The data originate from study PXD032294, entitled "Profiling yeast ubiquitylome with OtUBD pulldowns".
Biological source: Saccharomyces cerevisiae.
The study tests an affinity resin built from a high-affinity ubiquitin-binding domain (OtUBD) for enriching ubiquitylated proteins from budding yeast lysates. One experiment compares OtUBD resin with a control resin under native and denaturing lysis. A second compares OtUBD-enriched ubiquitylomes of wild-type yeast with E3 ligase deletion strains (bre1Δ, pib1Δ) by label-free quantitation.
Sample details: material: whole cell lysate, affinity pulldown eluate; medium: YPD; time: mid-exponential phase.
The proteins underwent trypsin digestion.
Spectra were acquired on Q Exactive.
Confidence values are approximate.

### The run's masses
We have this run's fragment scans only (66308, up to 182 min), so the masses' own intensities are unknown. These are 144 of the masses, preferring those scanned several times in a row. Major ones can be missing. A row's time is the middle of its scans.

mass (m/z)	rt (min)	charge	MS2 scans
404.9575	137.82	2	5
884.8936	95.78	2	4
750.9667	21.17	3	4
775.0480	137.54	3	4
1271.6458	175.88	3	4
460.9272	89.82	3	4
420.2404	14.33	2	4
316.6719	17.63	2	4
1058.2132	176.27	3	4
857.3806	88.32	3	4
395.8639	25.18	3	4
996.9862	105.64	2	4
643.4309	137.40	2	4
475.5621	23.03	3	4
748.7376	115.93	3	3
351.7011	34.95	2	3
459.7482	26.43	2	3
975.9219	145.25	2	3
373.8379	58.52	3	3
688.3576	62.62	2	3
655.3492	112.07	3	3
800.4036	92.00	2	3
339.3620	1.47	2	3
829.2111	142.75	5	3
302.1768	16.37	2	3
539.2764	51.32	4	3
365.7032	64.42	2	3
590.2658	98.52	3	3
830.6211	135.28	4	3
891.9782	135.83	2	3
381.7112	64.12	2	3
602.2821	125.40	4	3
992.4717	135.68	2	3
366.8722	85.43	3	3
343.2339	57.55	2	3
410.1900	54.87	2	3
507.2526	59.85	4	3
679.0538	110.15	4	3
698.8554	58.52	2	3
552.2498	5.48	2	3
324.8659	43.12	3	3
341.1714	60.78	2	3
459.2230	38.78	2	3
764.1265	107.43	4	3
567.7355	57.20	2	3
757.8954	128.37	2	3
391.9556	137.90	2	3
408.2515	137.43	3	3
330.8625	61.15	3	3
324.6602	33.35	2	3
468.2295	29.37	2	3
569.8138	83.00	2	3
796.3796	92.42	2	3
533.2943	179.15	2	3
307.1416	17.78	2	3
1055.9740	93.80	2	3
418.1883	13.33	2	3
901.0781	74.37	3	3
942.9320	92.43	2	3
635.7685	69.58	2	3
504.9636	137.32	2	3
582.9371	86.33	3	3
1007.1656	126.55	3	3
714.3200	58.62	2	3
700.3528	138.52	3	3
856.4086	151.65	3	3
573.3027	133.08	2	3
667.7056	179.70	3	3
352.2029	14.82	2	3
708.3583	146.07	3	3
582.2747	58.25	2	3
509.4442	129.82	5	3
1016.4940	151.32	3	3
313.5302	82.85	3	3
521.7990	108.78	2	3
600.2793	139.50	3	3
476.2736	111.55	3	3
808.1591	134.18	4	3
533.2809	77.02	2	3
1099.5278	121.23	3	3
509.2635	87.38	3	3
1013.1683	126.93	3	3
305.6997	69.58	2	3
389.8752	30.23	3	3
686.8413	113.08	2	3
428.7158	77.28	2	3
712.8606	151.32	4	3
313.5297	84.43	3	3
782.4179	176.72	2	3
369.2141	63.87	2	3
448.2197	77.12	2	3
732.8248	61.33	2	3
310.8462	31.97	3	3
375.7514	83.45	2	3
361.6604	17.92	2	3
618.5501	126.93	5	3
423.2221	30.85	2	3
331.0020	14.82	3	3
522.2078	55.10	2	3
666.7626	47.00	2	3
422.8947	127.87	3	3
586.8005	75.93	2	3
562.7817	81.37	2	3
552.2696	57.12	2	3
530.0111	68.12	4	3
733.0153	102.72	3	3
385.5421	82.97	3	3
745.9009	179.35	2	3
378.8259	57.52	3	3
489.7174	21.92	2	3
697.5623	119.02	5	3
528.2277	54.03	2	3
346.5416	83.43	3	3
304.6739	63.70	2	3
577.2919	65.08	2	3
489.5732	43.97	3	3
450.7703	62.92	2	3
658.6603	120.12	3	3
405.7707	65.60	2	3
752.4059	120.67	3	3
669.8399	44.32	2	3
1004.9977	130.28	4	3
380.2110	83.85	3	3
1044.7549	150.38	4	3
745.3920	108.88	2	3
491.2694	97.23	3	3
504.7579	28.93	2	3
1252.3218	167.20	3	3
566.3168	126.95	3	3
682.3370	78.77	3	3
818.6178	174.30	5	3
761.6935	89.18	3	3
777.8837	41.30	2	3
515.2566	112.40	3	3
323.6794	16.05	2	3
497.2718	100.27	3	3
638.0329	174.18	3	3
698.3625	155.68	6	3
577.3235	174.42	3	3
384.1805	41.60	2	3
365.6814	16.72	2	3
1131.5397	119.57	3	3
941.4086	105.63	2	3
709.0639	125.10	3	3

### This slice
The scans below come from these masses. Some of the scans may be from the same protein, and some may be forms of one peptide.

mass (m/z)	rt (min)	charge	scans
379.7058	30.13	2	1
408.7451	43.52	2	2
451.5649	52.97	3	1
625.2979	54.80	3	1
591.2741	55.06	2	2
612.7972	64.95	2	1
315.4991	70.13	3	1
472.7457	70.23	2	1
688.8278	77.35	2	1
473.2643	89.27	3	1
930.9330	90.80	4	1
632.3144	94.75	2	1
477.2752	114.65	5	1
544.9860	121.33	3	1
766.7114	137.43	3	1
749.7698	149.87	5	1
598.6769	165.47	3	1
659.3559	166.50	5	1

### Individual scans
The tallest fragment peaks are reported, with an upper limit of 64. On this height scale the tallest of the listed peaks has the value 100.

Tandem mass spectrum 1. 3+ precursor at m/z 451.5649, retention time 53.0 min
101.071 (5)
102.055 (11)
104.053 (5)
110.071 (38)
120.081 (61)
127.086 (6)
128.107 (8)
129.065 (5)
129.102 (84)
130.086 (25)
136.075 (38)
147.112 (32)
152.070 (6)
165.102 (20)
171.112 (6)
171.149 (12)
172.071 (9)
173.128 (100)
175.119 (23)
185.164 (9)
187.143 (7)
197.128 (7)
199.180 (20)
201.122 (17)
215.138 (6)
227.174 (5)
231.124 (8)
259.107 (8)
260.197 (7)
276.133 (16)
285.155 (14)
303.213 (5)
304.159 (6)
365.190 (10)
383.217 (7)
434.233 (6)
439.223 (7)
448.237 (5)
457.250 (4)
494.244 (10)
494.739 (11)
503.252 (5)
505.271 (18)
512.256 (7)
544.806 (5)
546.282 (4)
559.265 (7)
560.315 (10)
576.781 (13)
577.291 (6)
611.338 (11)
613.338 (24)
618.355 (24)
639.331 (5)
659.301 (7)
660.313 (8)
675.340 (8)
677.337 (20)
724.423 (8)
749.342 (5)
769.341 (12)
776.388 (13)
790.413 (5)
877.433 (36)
Explained peaks: 147.112 = y1, 303.213 = y2, 560.315 = y4, 675.340 = y5, 776.388 = y6, 877.433 = y7, 439.223 = y7^2, 503.252 = y8^2, 576.781 = y9^2, 201.122 = b2, 577.291 = b5, 129.102 = y1-18, 130.086 = y1-17, 494.244 = y8-18^2, 494.739 = y8-17^2, 173.128 = a2, 101.071 = Q immonium, 102.055 = E immonium, 120.081 = F immonium
Peptide candidates: {"SIFQTTDQERK": "99%"}
From: Phosphoacetylglucosamine mutase (PCM1, P38628)

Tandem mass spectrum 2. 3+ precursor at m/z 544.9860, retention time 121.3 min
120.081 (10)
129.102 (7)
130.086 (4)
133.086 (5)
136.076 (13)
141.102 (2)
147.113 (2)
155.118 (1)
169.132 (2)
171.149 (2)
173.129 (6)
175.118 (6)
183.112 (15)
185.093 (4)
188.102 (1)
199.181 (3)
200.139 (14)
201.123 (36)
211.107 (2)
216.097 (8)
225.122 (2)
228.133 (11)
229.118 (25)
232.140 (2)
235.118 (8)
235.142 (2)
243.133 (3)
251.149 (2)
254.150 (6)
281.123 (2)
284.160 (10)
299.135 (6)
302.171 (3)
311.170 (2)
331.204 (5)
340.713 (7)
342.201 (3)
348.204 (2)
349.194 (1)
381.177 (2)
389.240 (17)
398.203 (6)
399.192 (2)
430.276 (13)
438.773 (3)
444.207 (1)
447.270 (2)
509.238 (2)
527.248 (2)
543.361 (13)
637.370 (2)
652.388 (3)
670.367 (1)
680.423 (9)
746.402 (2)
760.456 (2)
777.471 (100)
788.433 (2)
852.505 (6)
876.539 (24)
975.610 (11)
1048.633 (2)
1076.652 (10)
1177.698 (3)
Explained peaks: 175.118 = y1, 232.140 = y2, 331.204 = y3, 430.276 = y4, 543.361 = y5, 680.423 = y6, 340.713 = y6^2, 777.471 = y7, 389.240 = y7^2, 876.539 = y8, 438.773 = y8^2, 975.610 = y9, 1076.652 = y10, 1177.698 = y11, 229.118 = b2, 342.201 = b3, 637.370 = y12-18^2, 211.107 = b2-18, 201.123 = a2, 188.102 = internal NT-28, 200.139 = internal LN-28, 216.097 = internal NT, 228.133 = internal LN, 235.118 = internal PH, 251.149 = internal HI, 284.160 = internal TTV-18, 302.171 = internal TTV, 348.204 = internal PHI, 444.207 = internal DLNT, 447.270 = internal VPHI
Peptide candidates: {"IDLNTTVVPHIVVGR": "99%"}
From: Phosphoacetylglucosamine mutase (PCM1, P38628)

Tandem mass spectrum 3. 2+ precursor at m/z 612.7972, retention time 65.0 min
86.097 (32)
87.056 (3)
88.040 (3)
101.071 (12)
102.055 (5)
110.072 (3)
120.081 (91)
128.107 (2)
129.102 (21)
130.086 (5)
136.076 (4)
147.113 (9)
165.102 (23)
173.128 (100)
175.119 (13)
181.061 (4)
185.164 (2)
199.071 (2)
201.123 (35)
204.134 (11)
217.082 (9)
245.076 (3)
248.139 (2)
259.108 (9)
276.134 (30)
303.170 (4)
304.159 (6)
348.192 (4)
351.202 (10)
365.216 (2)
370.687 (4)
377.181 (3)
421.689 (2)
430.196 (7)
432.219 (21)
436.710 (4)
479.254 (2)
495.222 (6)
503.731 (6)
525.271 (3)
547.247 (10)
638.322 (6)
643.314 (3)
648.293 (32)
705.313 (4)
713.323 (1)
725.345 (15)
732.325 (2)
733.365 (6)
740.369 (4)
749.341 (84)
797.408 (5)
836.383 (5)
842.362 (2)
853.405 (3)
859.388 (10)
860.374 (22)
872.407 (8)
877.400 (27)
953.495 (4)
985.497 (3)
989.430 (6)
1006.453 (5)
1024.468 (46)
Compared with scan 1, this peptide measures about 128.09 Da lighter. Shared peaks include that scan's b2. Moved by the same mass: that scan's y2 to 175.119 (y1 here), y4 to 432.219 (y3 here), y5 to 547.247 (y4 here), y6 to 648.293 (y5 here), y7 to 749.341 (y6 here).
Explained peaks: 175.119 = y1, 304.159 = y2, 432.219 = y3, 547.247 = y4, 648.293 = y5, 749.341 = y6, 877.400 = y7, 1024.468 = y8, 201.123 = b2, 348.192 = b3, 859.388 = y7-18, 860.374 = y7-17, 430.196 = y7-18^2, 1006.453 = y8-18, 503.731 = y8-18^2, 173.128 = a2, 199.071 = internal TD-18, 217.082 = internal TD, 248.139 = internal FQ-28, 276.134 = internal FQ, 377.181 = internal FQT, 86.097 = L/I immonium, 88.040 = D immonium, 101.071 = Q immonium, 102.055 = E immonium, 120.081 = F immonium
Peptide candidates: {"SIFQTTDQER": "99%"}
From: Phosphoacetylglucosamine mutase (PCM1, P38628)

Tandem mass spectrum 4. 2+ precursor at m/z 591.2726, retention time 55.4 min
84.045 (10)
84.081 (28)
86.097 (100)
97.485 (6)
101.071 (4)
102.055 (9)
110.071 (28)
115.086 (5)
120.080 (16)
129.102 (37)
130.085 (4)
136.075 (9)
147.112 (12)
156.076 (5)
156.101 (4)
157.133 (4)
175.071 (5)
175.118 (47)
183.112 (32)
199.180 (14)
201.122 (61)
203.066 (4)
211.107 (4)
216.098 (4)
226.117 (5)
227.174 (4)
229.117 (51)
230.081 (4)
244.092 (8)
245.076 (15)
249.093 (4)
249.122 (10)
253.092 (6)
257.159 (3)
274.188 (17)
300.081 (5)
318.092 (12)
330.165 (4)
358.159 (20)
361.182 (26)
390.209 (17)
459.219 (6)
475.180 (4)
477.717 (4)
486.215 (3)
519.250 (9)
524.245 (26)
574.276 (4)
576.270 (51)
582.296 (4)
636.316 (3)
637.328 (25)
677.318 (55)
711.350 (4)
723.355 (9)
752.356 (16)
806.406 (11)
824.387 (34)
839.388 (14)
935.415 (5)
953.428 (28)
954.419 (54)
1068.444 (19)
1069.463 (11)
Explained peaks: 175.118 = y1, 390.209 = y3, 519.250 = y4, 576.270 = y5, 677.318 = y6, 824.387 = y7, 953.428 = y8, 1068.444 = y9, 229.117 = b2, 358.159 = b3, 935.415 = y8-18, 211.107 = b2-18, 201.122 = a2, 330.165 = a3, 216.098 = internal TN, 245.076 = internal DE, 249.122 = internal FT, 84.045 = E-18 immonium, 86.097 = L/I immonium, 102.055 = E immonium, 120.080 = F immonium
Peptide candidates: {"LDEFTGETNR": "99%"}
From: Folic acid synthesis protein FOL1 (FOL1, P53848)

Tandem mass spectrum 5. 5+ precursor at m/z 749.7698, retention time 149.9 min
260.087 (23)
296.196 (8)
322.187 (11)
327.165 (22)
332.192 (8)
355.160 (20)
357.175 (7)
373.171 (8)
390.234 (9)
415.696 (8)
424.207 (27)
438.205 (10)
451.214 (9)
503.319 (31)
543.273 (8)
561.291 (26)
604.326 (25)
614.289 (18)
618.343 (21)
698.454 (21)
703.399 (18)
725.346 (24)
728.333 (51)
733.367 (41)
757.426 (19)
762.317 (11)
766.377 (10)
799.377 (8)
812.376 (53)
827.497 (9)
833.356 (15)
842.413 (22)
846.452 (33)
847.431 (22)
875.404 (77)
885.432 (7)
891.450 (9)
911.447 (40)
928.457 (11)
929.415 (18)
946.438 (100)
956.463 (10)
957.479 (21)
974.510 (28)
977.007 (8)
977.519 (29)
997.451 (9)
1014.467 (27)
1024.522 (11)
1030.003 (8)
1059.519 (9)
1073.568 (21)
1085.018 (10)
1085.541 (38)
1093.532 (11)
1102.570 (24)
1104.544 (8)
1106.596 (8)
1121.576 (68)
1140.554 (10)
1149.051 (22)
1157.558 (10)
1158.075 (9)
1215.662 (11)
Explained peaks: 390.234 = y3, 503.319 = y4, 618.343 = y5, 733.367 = y6, 846.452 = y7, 974.510 = y8, 1102.570 = y9, 1215.662 = y10, 891.450 = y15^2, 1093.532 = y18^2, 957.479 = y25^3, 322.187 = b3, 614.289 = b5, 728.333 = b6, 875.404 = b7, 438.205 = b7^2, 946.438 = b8, 1059.519 = b9, 1157.558 = b20^2, 1085.541 = y9-17, 543.273 = y9-17^2, 956.463 = y16-17^2, 1085.018 = y18-17^2, 929.415 = b8-17, 1149.051 = b20-17^2, 260.087 = internal GDS, 357.175 = internal DIQ, 373.171 = internal LGDS
Peptide candidates: {"LAHYENFALGDSIQQEFVHNTDIQQLDDLKDK": "99%"}
From: Folic acid synthesis protein FOL1 (FOL1, P53848)

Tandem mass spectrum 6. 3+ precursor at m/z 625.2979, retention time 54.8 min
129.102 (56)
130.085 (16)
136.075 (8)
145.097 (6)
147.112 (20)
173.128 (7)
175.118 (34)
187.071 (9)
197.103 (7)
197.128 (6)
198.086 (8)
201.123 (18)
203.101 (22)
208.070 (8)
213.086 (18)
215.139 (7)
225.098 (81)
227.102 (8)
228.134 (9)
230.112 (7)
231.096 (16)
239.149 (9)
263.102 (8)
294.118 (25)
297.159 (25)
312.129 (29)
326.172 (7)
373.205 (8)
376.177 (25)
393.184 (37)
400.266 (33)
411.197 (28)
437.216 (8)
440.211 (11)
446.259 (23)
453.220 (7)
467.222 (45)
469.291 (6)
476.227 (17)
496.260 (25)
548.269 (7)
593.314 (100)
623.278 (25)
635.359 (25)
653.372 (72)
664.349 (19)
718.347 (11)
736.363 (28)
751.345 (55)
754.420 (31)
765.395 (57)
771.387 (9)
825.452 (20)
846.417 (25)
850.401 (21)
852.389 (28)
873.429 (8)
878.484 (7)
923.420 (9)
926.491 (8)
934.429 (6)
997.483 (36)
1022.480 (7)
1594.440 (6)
Explained peaks: 175.118 = y1, 400.266 = y3, 751.345 = y6, 376.177 = y6^2, 852.389 = y7, 923.420 = y8, 225.098 = b2, 312.129 = b3, 411.197 = b4, 623.278 = b6, 736.363 = b7, 850.401 = b8, 476.227 = b9^2, 1022.480 = b10, 469.291 = y4-98, 653.372 = y6-98, 754.420 = y7-98, 825.452 = y8-98, 453.220 = y8-18^2, 926.491 = y9-98, 294.118 = b3-18, 393.184 = b4-18, 718.347 = b7-18, 934.429 = b9-17, 467.222 = b9-18^2, 197.103 = a2, 197.128 = internal VP, 213.086 = internal PD, 228.134 = internal LN, 326.172 = internal PDL, 440.211 = internal PDLN
Peptide candidates: {"SHSVPDLNTATPSS(ph)PKR": "95%"}
From: Low affinity vacuolar monovalent cation/H(+) antiporter (VNX1, P42839)

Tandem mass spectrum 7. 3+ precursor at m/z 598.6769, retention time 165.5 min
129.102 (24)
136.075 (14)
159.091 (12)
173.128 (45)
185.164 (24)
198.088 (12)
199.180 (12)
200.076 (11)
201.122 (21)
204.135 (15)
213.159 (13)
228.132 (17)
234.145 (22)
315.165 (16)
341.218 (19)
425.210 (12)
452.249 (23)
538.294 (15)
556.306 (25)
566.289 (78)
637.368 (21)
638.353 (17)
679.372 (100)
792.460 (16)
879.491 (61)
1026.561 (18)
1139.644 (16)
Explained peaks: 234.145 = y2, 452.249 = y4, 566.289 = y5, 679.372 = y6, 792.460 = y7, 879.491 = y8, 1026.561 = y9, 1139.644 = y10, 213.159 = b2, 341.218 = b3, 556.306 = b5, 129.102 = y1-18, 538.294 = b5-18, 637.368 = b6-18, 638.353 = b6-17, 185.164 = a2, 173.128 = internal TV-28, 201.122 = internal TV, 228.132 = internal VQ, 315.165 = internal NTV
Peptide candidates: {"IVQNTVLFSLINFASK": "99%"}
From: AP-2 complex subunit alpha (APL3, P38065)

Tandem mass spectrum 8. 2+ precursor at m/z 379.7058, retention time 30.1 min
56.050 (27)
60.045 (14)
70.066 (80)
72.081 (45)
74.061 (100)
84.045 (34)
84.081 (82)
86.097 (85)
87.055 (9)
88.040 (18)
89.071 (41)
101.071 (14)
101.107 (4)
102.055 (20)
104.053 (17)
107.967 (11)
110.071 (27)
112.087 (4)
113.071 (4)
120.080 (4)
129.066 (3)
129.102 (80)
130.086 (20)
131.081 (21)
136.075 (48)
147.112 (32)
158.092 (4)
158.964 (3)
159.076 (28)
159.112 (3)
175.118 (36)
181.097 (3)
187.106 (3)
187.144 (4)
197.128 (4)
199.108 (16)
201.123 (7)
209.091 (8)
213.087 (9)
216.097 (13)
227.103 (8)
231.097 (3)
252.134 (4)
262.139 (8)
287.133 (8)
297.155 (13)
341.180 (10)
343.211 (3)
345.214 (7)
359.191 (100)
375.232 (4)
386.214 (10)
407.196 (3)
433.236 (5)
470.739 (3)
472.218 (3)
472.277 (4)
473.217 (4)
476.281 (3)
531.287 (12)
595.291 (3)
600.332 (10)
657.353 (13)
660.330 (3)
Explained peaks: 147.112 = y1, 262.139 = y2, 359.191 = y3, 472.277 = y4, 600.332 = y6, 657.353 = y7, 159.076 = b2, 216.097 = b3, 287.133 = b4, 129.102 = y1-18, 130.086 = y1-17, 341.180 = y3-18, 74.061 = a1, 131.081 = a2, 101.071 = internal GA-28, 129.066 = internal GA, 213.087 = internal PD, 70.066 = P immonium, 84.081 = K-17 immonium, 86.097 = L/I immonium, 88.040 = D immonium, 101.107 = K immonium
Peptide candidates: {"TGGAIPDK": "99%"}
From: Zinc finger chaperone ZPR1 (ZPR1, P53303)

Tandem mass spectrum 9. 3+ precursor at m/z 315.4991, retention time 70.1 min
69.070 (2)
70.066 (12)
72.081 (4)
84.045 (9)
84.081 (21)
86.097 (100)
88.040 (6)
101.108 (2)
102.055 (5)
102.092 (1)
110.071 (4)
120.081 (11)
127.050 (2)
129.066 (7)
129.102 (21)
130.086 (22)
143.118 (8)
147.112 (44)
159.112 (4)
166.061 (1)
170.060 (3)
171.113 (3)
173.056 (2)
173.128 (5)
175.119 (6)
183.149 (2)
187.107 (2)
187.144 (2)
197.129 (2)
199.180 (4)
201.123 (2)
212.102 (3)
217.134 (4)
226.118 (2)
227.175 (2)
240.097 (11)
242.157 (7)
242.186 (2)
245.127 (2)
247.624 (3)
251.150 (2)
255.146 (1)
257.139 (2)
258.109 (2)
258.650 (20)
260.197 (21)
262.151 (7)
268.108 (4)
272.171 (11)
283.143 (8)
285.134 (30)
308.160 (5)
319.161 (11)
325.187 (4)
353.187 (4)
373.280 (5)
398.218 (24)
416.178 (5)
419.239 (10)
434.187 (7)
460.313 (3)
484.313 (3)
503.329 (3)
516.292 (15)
Explained peaks: 147.112 = y1, 319.161 = y3, 434.187 = y4, 285.134 = b2, 398.218 = b3, 129.102 = y1-18, 130.086 = y1-17, 416.178 = y4-18, 257.139 = a2, 173.056 = internal DG, 199.180 = internal LL-28, 227.175 = internal LL, 251.150 = internal HL, 84.081 = K-17 immonium, 86.097 = L/I immonium, 88.040 = D immonium, 101.108 = K immonium, 110.071 = H immonium, 120.081 = F immonium
Peptide candidates: {"FHLLDGDK": "99%"}
From: Phosphoacetylglucosamine mutase (PCM1, P38628)

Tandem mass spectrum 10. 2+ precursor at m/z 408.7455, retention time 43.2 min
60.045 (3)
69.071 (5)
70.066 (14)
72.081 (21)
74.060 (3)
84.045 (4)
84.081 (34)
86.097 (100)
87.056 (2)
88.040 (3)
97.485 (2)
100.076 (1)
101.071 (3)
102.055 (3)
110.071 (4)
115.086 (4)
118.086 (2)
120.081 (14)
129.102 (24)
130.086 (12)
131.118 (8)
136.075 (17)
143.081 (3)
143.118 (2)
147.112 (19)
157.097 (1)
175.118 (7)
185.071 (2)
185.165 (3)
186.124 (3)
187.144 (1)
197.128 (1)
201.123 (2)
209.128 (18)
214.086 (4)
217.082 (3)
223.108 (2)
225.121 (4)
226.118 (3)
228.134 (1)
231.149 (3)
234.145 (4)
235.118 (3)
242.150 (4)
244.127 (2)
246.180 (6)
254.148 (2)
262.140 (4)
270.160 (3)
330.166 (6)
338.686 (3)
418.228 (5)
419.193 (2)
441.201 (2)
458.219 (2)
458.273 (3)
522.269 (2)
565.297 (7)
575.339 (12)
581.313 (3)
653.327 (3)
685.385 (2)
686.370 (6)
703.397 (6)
Explained peaks: 147.112 = y1, 246.180 = y2, 575.339 = y5, 703.397 = y6, 242.150 = b2, 458.219 = b4, 129.102 = y1-18, 130.086 = y1-17, 685.385 = y6-18, 686.370 = y6-17, 225.121 = b2-17, 441.201 = b4-17, 217.082 = internal SE, 330.166 = internal SEI, 60.045 = S immonium, 72.081 = V immonium, 84.045 = E-18 immonium, 84.081 = K-17 immonium, 86.097 = L/I immonium, 101.071 = Q immonium, 102.055 = E immonium
Peptide candidates: {"IQSEIVK": "98%"}
From: AP-2 complex subunit alpha (APL3, P38065)

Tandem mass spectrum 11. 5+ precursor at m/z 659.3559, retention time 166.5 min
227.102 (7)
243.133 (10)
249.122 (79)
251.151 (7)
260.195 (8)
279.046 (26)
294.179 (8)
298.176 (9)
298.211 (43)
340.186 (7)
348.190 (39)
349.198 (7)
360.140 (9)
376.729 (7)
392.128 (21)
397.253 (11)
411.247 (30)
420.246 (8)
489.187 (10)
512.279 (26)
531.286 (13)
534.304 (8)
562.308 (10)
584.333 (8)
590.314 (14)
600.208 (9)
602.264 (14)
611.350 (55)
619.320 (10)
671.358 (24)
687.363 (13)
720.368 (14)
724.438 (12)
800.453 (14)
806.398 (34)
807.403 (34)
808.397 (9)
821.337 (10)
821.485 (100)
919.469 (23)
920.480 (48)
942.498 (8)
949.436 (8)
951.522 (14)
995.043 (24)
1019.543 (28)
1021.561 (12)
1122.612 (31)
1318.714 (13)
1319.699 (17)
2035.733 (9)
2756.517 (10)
Explained peaks: 260.195 = y2, 397.253 = y3, 512.279 = y4, 611.350 = y5, 724.438 = y6, 821.485 = y7, 411.247 = y7^2, 1021.561 = y9, 1122.612 = y10, 1318.714 = y12, 951.522 = y17^2, 995.043 = y18^2, 249.122 = b2, 348.190 = b3, 590.314 = b5, 687.363 = b6, 800.453 = b7, 949.436 = b8, 919.469 = b16^2, 227.102 = internal EP, 243.133 = internal LE, 251.151 = internal HL, 279.046 = internal C(mmts)E, 298.176 = internal ISP, 340.186 = internal LEP, 360.140 = internal PLC(mmts), 392.128 = internal LC(mmts)E, 602.264 = internal PLC(mmts)EL
Peptide candidates: {"TFVLEPLC(mmts)ELISPVHLHPVTAEPIVDHLK": "99%"}
From: Folic acid synthesis protein FOL1 (FOL1, P53848)

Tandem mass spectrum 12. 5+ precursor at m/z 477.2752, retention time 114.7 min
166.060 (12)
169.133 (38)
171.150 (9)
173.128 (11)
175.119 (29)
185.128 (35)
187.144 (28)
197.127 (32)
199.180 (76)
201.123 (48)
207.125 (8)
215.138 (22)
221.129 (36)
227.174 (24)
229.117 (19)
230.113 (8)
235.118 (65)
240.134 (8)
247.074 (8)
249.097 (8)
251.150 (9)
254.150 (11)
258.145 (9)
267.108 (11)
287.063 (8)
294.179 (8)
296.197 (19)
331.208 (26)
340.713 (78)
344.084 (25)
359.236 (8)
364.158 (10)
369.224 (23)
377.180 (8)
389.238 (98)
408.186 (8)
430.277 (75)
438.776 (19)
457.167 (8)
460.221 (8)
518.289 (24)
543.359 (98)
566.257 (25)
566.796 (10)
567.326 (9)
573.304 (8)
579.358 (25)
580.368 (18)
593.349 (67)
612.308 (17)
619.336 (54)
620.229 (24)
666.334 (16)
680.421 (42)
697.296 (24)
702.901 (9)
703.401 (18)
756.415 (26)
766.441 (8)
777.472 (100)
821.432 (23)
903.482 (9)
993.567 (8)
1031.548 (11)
Relative to scan 2, the neutral mass is about 749.40 Da heavier. The peaks in common include that scan's y3, y4, y5, y6, y6^2, y7, y7^2 and y8^2.
Explained peaks: 175.119 = y1, 331.208 = y3, 430.277 = y4, 543.359 = y5, 680.421 = y6, 340.713 = y6^2, 777.472 = y7, 389.238 = y7^2, 438.776 = y8^2, 227.174 = b2, 207.125 = y4-17^2, 199.180 = a2, 169.133 = internal VP-28, 173.128 = internal TV-28, 197.127 = internal VP, 201.123 = internal TV, 229.117 = internal ID, 235.118 = internal PH, 240.134 = internal EK-18, 249.097 = internal EH-18, 251.150 = internal HI, 258.145 = internal EK, 267.108 = internal EH, 296.197 = internal VVP
Peptide candidates: {"LIEHEKIDLNTTVVPHIVVGR": "90%"}
From: Phosphoacetylglucosamine mutase (PCM1, P38628)

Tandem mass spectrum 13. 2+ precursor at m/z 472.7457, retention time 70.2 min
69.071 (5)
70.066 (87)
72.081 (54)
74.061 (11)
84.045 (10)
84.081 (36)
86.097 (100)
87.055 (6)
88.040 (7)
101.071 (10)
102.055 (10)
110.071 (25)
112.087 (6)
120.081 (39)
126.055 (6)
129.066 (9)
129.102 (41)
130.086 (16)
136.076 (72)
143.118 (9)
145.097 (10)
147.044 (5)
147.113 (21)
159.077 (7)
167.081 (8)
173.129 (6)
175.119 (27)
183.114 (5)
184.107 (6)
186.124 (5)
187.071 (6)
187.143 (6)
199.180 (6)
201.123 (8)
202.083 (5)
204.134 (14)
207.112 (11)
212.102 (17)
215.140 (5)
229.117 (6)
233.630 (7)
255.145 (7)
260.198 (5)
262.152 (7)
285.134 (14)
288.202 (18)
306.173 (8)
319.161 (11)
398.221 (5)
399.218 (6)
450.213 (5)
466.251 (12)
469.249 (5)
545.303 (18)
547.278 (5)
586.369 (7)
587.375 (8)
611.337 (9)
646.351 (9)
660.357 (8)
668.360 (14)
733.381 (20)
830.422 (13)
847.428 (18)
The same neutral mass as scan 9, in a different charge state and at about the same time. Recurring here: scan 9's b2, b3, y1 and y3.
Explained peaks: 147.113 = y1, 319.161 = y3, 547.278 = y5, 660.357 = y6, 399.218 = y7^2, 285.134 = b2, 398.221 = b3, 129.102 = y1-18, 130.086 = y1-17, 84.081 = K-17 immonium, 86.097 = L/I immonium, 88.040 = D immonium, 110.071 = H immonium, 120.081 = F immonium
Peptide candidates: {"FHLLDGDK": "95%"}
From: Phosphoacetylglucosamine mutase (PCM1, P38628)

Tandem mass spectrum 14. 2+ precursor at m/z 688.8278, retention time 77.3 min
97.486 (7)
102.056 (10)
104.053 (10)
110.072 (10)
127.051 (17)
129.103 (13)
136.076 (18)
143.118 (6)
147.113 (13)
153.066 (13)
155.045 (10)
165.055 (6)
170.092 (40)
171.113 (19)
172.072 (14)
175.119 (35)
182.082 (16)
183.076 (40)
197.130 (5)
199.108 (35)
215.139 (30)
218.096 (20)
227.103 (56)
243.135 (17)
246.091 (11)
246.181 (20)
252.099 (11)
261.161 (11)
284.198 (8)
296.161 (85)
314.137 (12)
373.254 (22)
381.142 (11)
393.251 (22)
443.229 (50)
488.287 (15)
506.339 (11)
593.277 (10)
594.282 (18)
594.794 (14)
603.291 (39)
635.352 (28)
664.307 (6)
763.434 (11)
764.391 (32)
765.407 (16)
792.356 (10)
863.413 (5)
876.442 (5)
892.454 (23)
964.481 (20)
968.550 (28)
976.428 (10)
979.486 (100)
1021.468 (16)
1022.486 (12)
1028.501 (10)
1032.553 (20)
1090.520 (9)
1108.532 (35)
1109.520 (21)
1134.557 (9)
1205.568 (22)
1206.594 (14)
Explained peaks: 175.119 = y1, 373.254 = y3, 488.287 = y4, 635.352 = y5, 764.391 = y6, 892.454 = y7, 979.486 = y8, 1108.532 = y9, 1205.568 = y10, 603.291 = y10^2, 172.072 = b2, 1090.520 = y9-18, 594.282 = y10-18^2, 155.045 = b2-17, 252.099 = b3-17, 381.142 = b4-17, 314.137 = internal PES, 102.056 = E immonium
Peptide candidates: {"GNPESQEFDVVR": "99%"}
From: Folic acid synthesis protein FOL1 (FOL1, P53848)

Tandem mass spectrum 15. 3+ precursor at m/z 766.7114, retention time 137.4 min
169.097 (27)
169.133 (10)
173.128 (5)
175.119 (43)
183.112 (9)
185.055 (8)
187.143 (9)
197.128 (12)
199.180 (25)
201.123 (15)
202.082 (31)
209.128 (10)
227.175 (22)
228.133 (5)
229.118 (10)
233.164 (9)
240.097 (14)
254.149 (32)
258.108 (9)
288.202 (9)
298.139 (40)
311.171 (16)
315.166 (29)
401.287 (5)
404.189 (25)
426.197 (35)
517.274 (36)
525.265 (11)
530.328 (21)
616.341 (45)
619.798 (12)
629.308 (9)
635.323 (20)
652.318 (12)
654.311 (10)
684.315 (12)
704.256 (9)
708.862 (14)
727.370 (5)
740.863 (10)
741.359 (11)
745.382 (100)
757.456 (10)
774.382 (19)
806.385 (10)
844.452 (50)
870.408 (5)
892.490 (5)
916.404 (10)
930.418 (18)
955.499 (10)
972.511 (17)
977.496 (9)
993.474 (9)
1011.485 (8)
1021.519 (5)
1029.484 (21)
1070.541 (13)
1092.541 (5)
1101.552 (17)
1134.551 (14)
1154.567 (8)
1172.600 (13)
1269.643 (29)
Explained peaks: 175.119 = y1, 404.189 = y3, 517.274 = y4, 616.341 = y5, 745.382 = y6, 844.452 = y7, 972.511 = y8, 1101.552 = y9, 1172.600 = y10, 1269.643 = y11, 635.323 = y11^2, 227.175 = b2, 629.308 = b6, 930.418 = b8, 1029.484 = b9, 727.370 = y6-18, 1154.567 = y10-18, 1011.485 = b9-18, 199.180 = a2, 169.097 = internal PA, 169.133 = internal VP-28, 197.128 = internal VP, 201.123 = internal VE-28, 228.133 = internal QV, 229.118 = internal VE, 240.097 = internal EQ-18, 258.108 = internal EQ, 298.139 = internal PAE, 426.197 = internal PAEQ, 525.265 = internal PAEQV, 654.311 = internal PAEQVE
Peptide candidates: {"LLASEDWDVPAEQVEVINDR": "99%"}
From: Phosphoacetylglucosamine mutase (PCM1, P38628)

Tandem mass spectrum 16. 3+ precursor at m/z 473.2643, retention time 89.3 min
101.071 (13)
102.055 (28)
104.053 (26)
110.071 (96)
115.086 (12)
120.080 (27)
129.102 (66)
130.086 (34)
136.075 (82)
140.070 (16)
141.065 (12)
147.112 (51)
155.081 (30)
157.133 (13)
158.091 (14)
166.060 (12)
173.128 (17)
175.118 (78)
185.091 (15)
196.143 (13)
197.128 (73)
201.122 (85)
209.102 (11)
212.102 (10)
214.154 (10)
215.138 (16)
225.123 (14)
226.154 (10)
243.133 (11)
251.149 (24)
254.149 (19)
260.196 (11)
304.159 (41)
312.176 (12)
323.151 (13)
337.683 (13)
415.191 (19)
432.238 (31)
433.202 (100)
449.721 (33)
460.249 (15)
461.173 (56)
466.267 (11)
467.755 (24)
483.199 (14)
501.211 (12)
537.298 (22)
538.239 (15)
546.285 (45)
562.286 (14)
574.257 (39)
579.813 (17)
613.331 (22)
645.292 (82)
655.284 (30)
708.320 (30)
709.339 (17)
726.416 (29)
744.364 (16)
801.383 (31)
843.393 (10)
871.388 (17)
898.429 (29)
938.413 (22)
Explained peaks: 147.112 = y1, 260.196 = y2, 613.331 = y5, 726.416 = y6, 432.238 = y7^2, 467.755 = b8^2, 129.102 = y1-18, 130.086 = y1-17, 579.813 = y10-18^2, 225.123 = b2-17, 466.267 = b4-18, 537.298 = b5-18, 337.683 = b6-18^2, 101.071 = a1, 214.154 = a2, 102.055 = E immonium, 110.071 = H immonium
Peptide candidates: {"QLELAHLEHSLK": "99%"}
From: Phosphoacetylglucosamine mutase (PCM1, P38628)

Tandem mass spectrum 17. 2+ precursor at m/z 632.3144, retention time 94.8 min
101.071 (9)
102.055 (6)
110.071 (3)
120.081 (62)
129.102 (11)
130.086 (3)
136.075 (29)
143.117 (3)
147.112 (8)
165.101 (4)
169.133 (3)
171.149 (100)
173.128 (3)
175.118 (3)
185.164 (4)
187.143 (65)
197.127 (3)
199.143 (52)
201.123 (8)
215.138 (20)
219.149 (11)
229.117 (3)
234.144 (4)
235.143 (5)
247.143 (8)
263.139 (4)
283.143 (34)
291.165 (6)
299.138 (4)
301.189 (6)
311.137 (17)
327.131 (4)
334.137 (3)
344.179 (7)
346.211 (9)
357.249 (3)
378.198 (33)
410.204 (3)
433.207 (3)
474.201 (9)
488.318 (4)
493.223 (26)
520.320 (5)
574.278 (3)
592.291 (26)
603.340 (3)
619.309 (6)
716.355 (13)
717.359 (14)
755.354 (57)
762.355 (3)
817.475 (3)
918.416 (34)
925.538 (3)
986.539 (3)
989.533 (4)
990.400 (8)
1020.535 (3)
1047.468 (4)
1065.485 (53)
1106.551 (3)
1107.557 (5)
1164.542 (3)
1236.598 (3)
Explained peaks: 147.112 = y1, 234.144 = y2, 291.165 = y3, 378.198 = y4, 493.223 = y5, 592.291 = y6, 755.354 = y7, 918.416 = y8, 1065.485 = y9, 1164.542 = y10, 199.143 = b2, 346.211 = b3, 129.102 = y1-18, 130.086 = y1-17, 574.278 = y6-18, 1047.468 = y9-18, 171.149 = a2, 219.149 = internal VF-28, 235.143 = internal YV-28, 247.143 = internal VF, 263.139 = internal YV, 283.143 = internal FY-28, 299.138 = internal YY-28, 311.137 = internal FY, 327.131 = internal YY, 410.204 = internal VFY, 474.201 = internal FYY, 120.081 = F immonium, 136.075 = Y immonium
Peptide candidates: {"VVFYYVDSGSK": "99%"}
From: Phosphoacetylglucosamine mutase (PCM1, P38628)

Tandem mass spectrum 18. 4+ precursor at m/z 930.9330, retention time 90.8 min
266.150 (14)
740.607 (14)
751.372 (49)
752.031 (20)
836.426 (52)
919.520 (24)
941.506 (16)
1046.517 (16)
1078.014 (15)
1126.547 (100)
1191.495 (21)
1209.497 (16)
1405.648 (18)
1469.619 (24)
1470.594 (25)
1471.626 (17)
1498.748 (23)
Explained peaks: 836.426 = y7, 1498.748 = y13, 1078.014 = y20^2, 1126.547 = y21^2, 751.372 = y21^3, 1209.497 = b12, 1469.619 = b14, 1191.495 = b12-18, 266.150 = internal PAP
Peptide candidates: {"EDHPAPATESSSLM(ox)PPANTTATPLNSNHPSYNSIR": "60%"}
From: Low affinity vacuolar monovalent cation/H(+) antiporter (VNX1, P42839), if the peptide is right

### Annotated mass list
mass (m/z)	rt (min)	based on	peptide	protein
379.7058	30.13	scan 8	TGGAIPDK	ZPR1
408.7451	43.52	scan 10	IQSEIVK	APL3
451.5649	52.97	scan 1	SIFQTTDQERK	PCM1
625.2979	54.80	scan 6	SHSVPDLNTATPSS(ph)PKR	VNX1
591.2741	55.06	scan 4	LDEFTGETNR	FOL1
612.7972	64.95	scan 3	SIFQTTDQER	PCM1
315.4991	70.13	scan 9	FHLLDGDK	PCM1
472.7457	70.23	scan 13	FHLLDGDK	PCM1
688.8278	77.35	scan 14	GNPESQEFDVVR	FOL1
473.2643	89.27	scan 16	QLELAHLEHSLK	PCM1
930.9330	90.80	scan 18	EDHPAPATESSSLM(ox)PPANTTATPLNSNHPSYNSIR (uncertain)	VNX1, if the peptide is right
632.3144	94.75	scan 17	VVFYYVDSGSK	PCM1
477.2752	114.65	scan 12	LIEHEKIDLNTTVVPHIVVGR	PCM1
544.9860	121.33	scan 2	IDLNTTVVPHIVVGR	PCM1
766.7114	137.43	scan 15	LLASEDWDVPAEQVEVINDR	PCM1
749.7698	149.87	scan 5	LAHYENFALGDSIQQEFVHNTDIQQLDDLKDK	FOL1
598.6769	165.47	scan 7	IVQNTVLFSLINFASK	APL3
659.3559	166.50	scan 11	TFVLEPLC(mmts)ELISPVHLHPVTAEPIVDHLK	FOL1

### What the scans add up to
- Scans 1, 2, 3, 9, 12, 13, 15, 16 and 17: 8 peptides of Phosphoacetylglucosamine mutase (PCM1, P38628). These scans cover residues 117-137, 240-259, 304-322, 334-345 and 486-496 of its 557 residues.
- Scans 4, 5, 11 and 14: 4 peptides of Folic acid synthesis protein FOL1 (FOL1, P53848). These scans cover residues 139-150, 424-452, 489-498 and 653-684 of its 824 residues.
- Scans 7 and 10: 2 peptides of AP-2 complex subunit alpha (APL3, P38065). These scans cover residues 42-48 and 357-372 of its 1025 residues.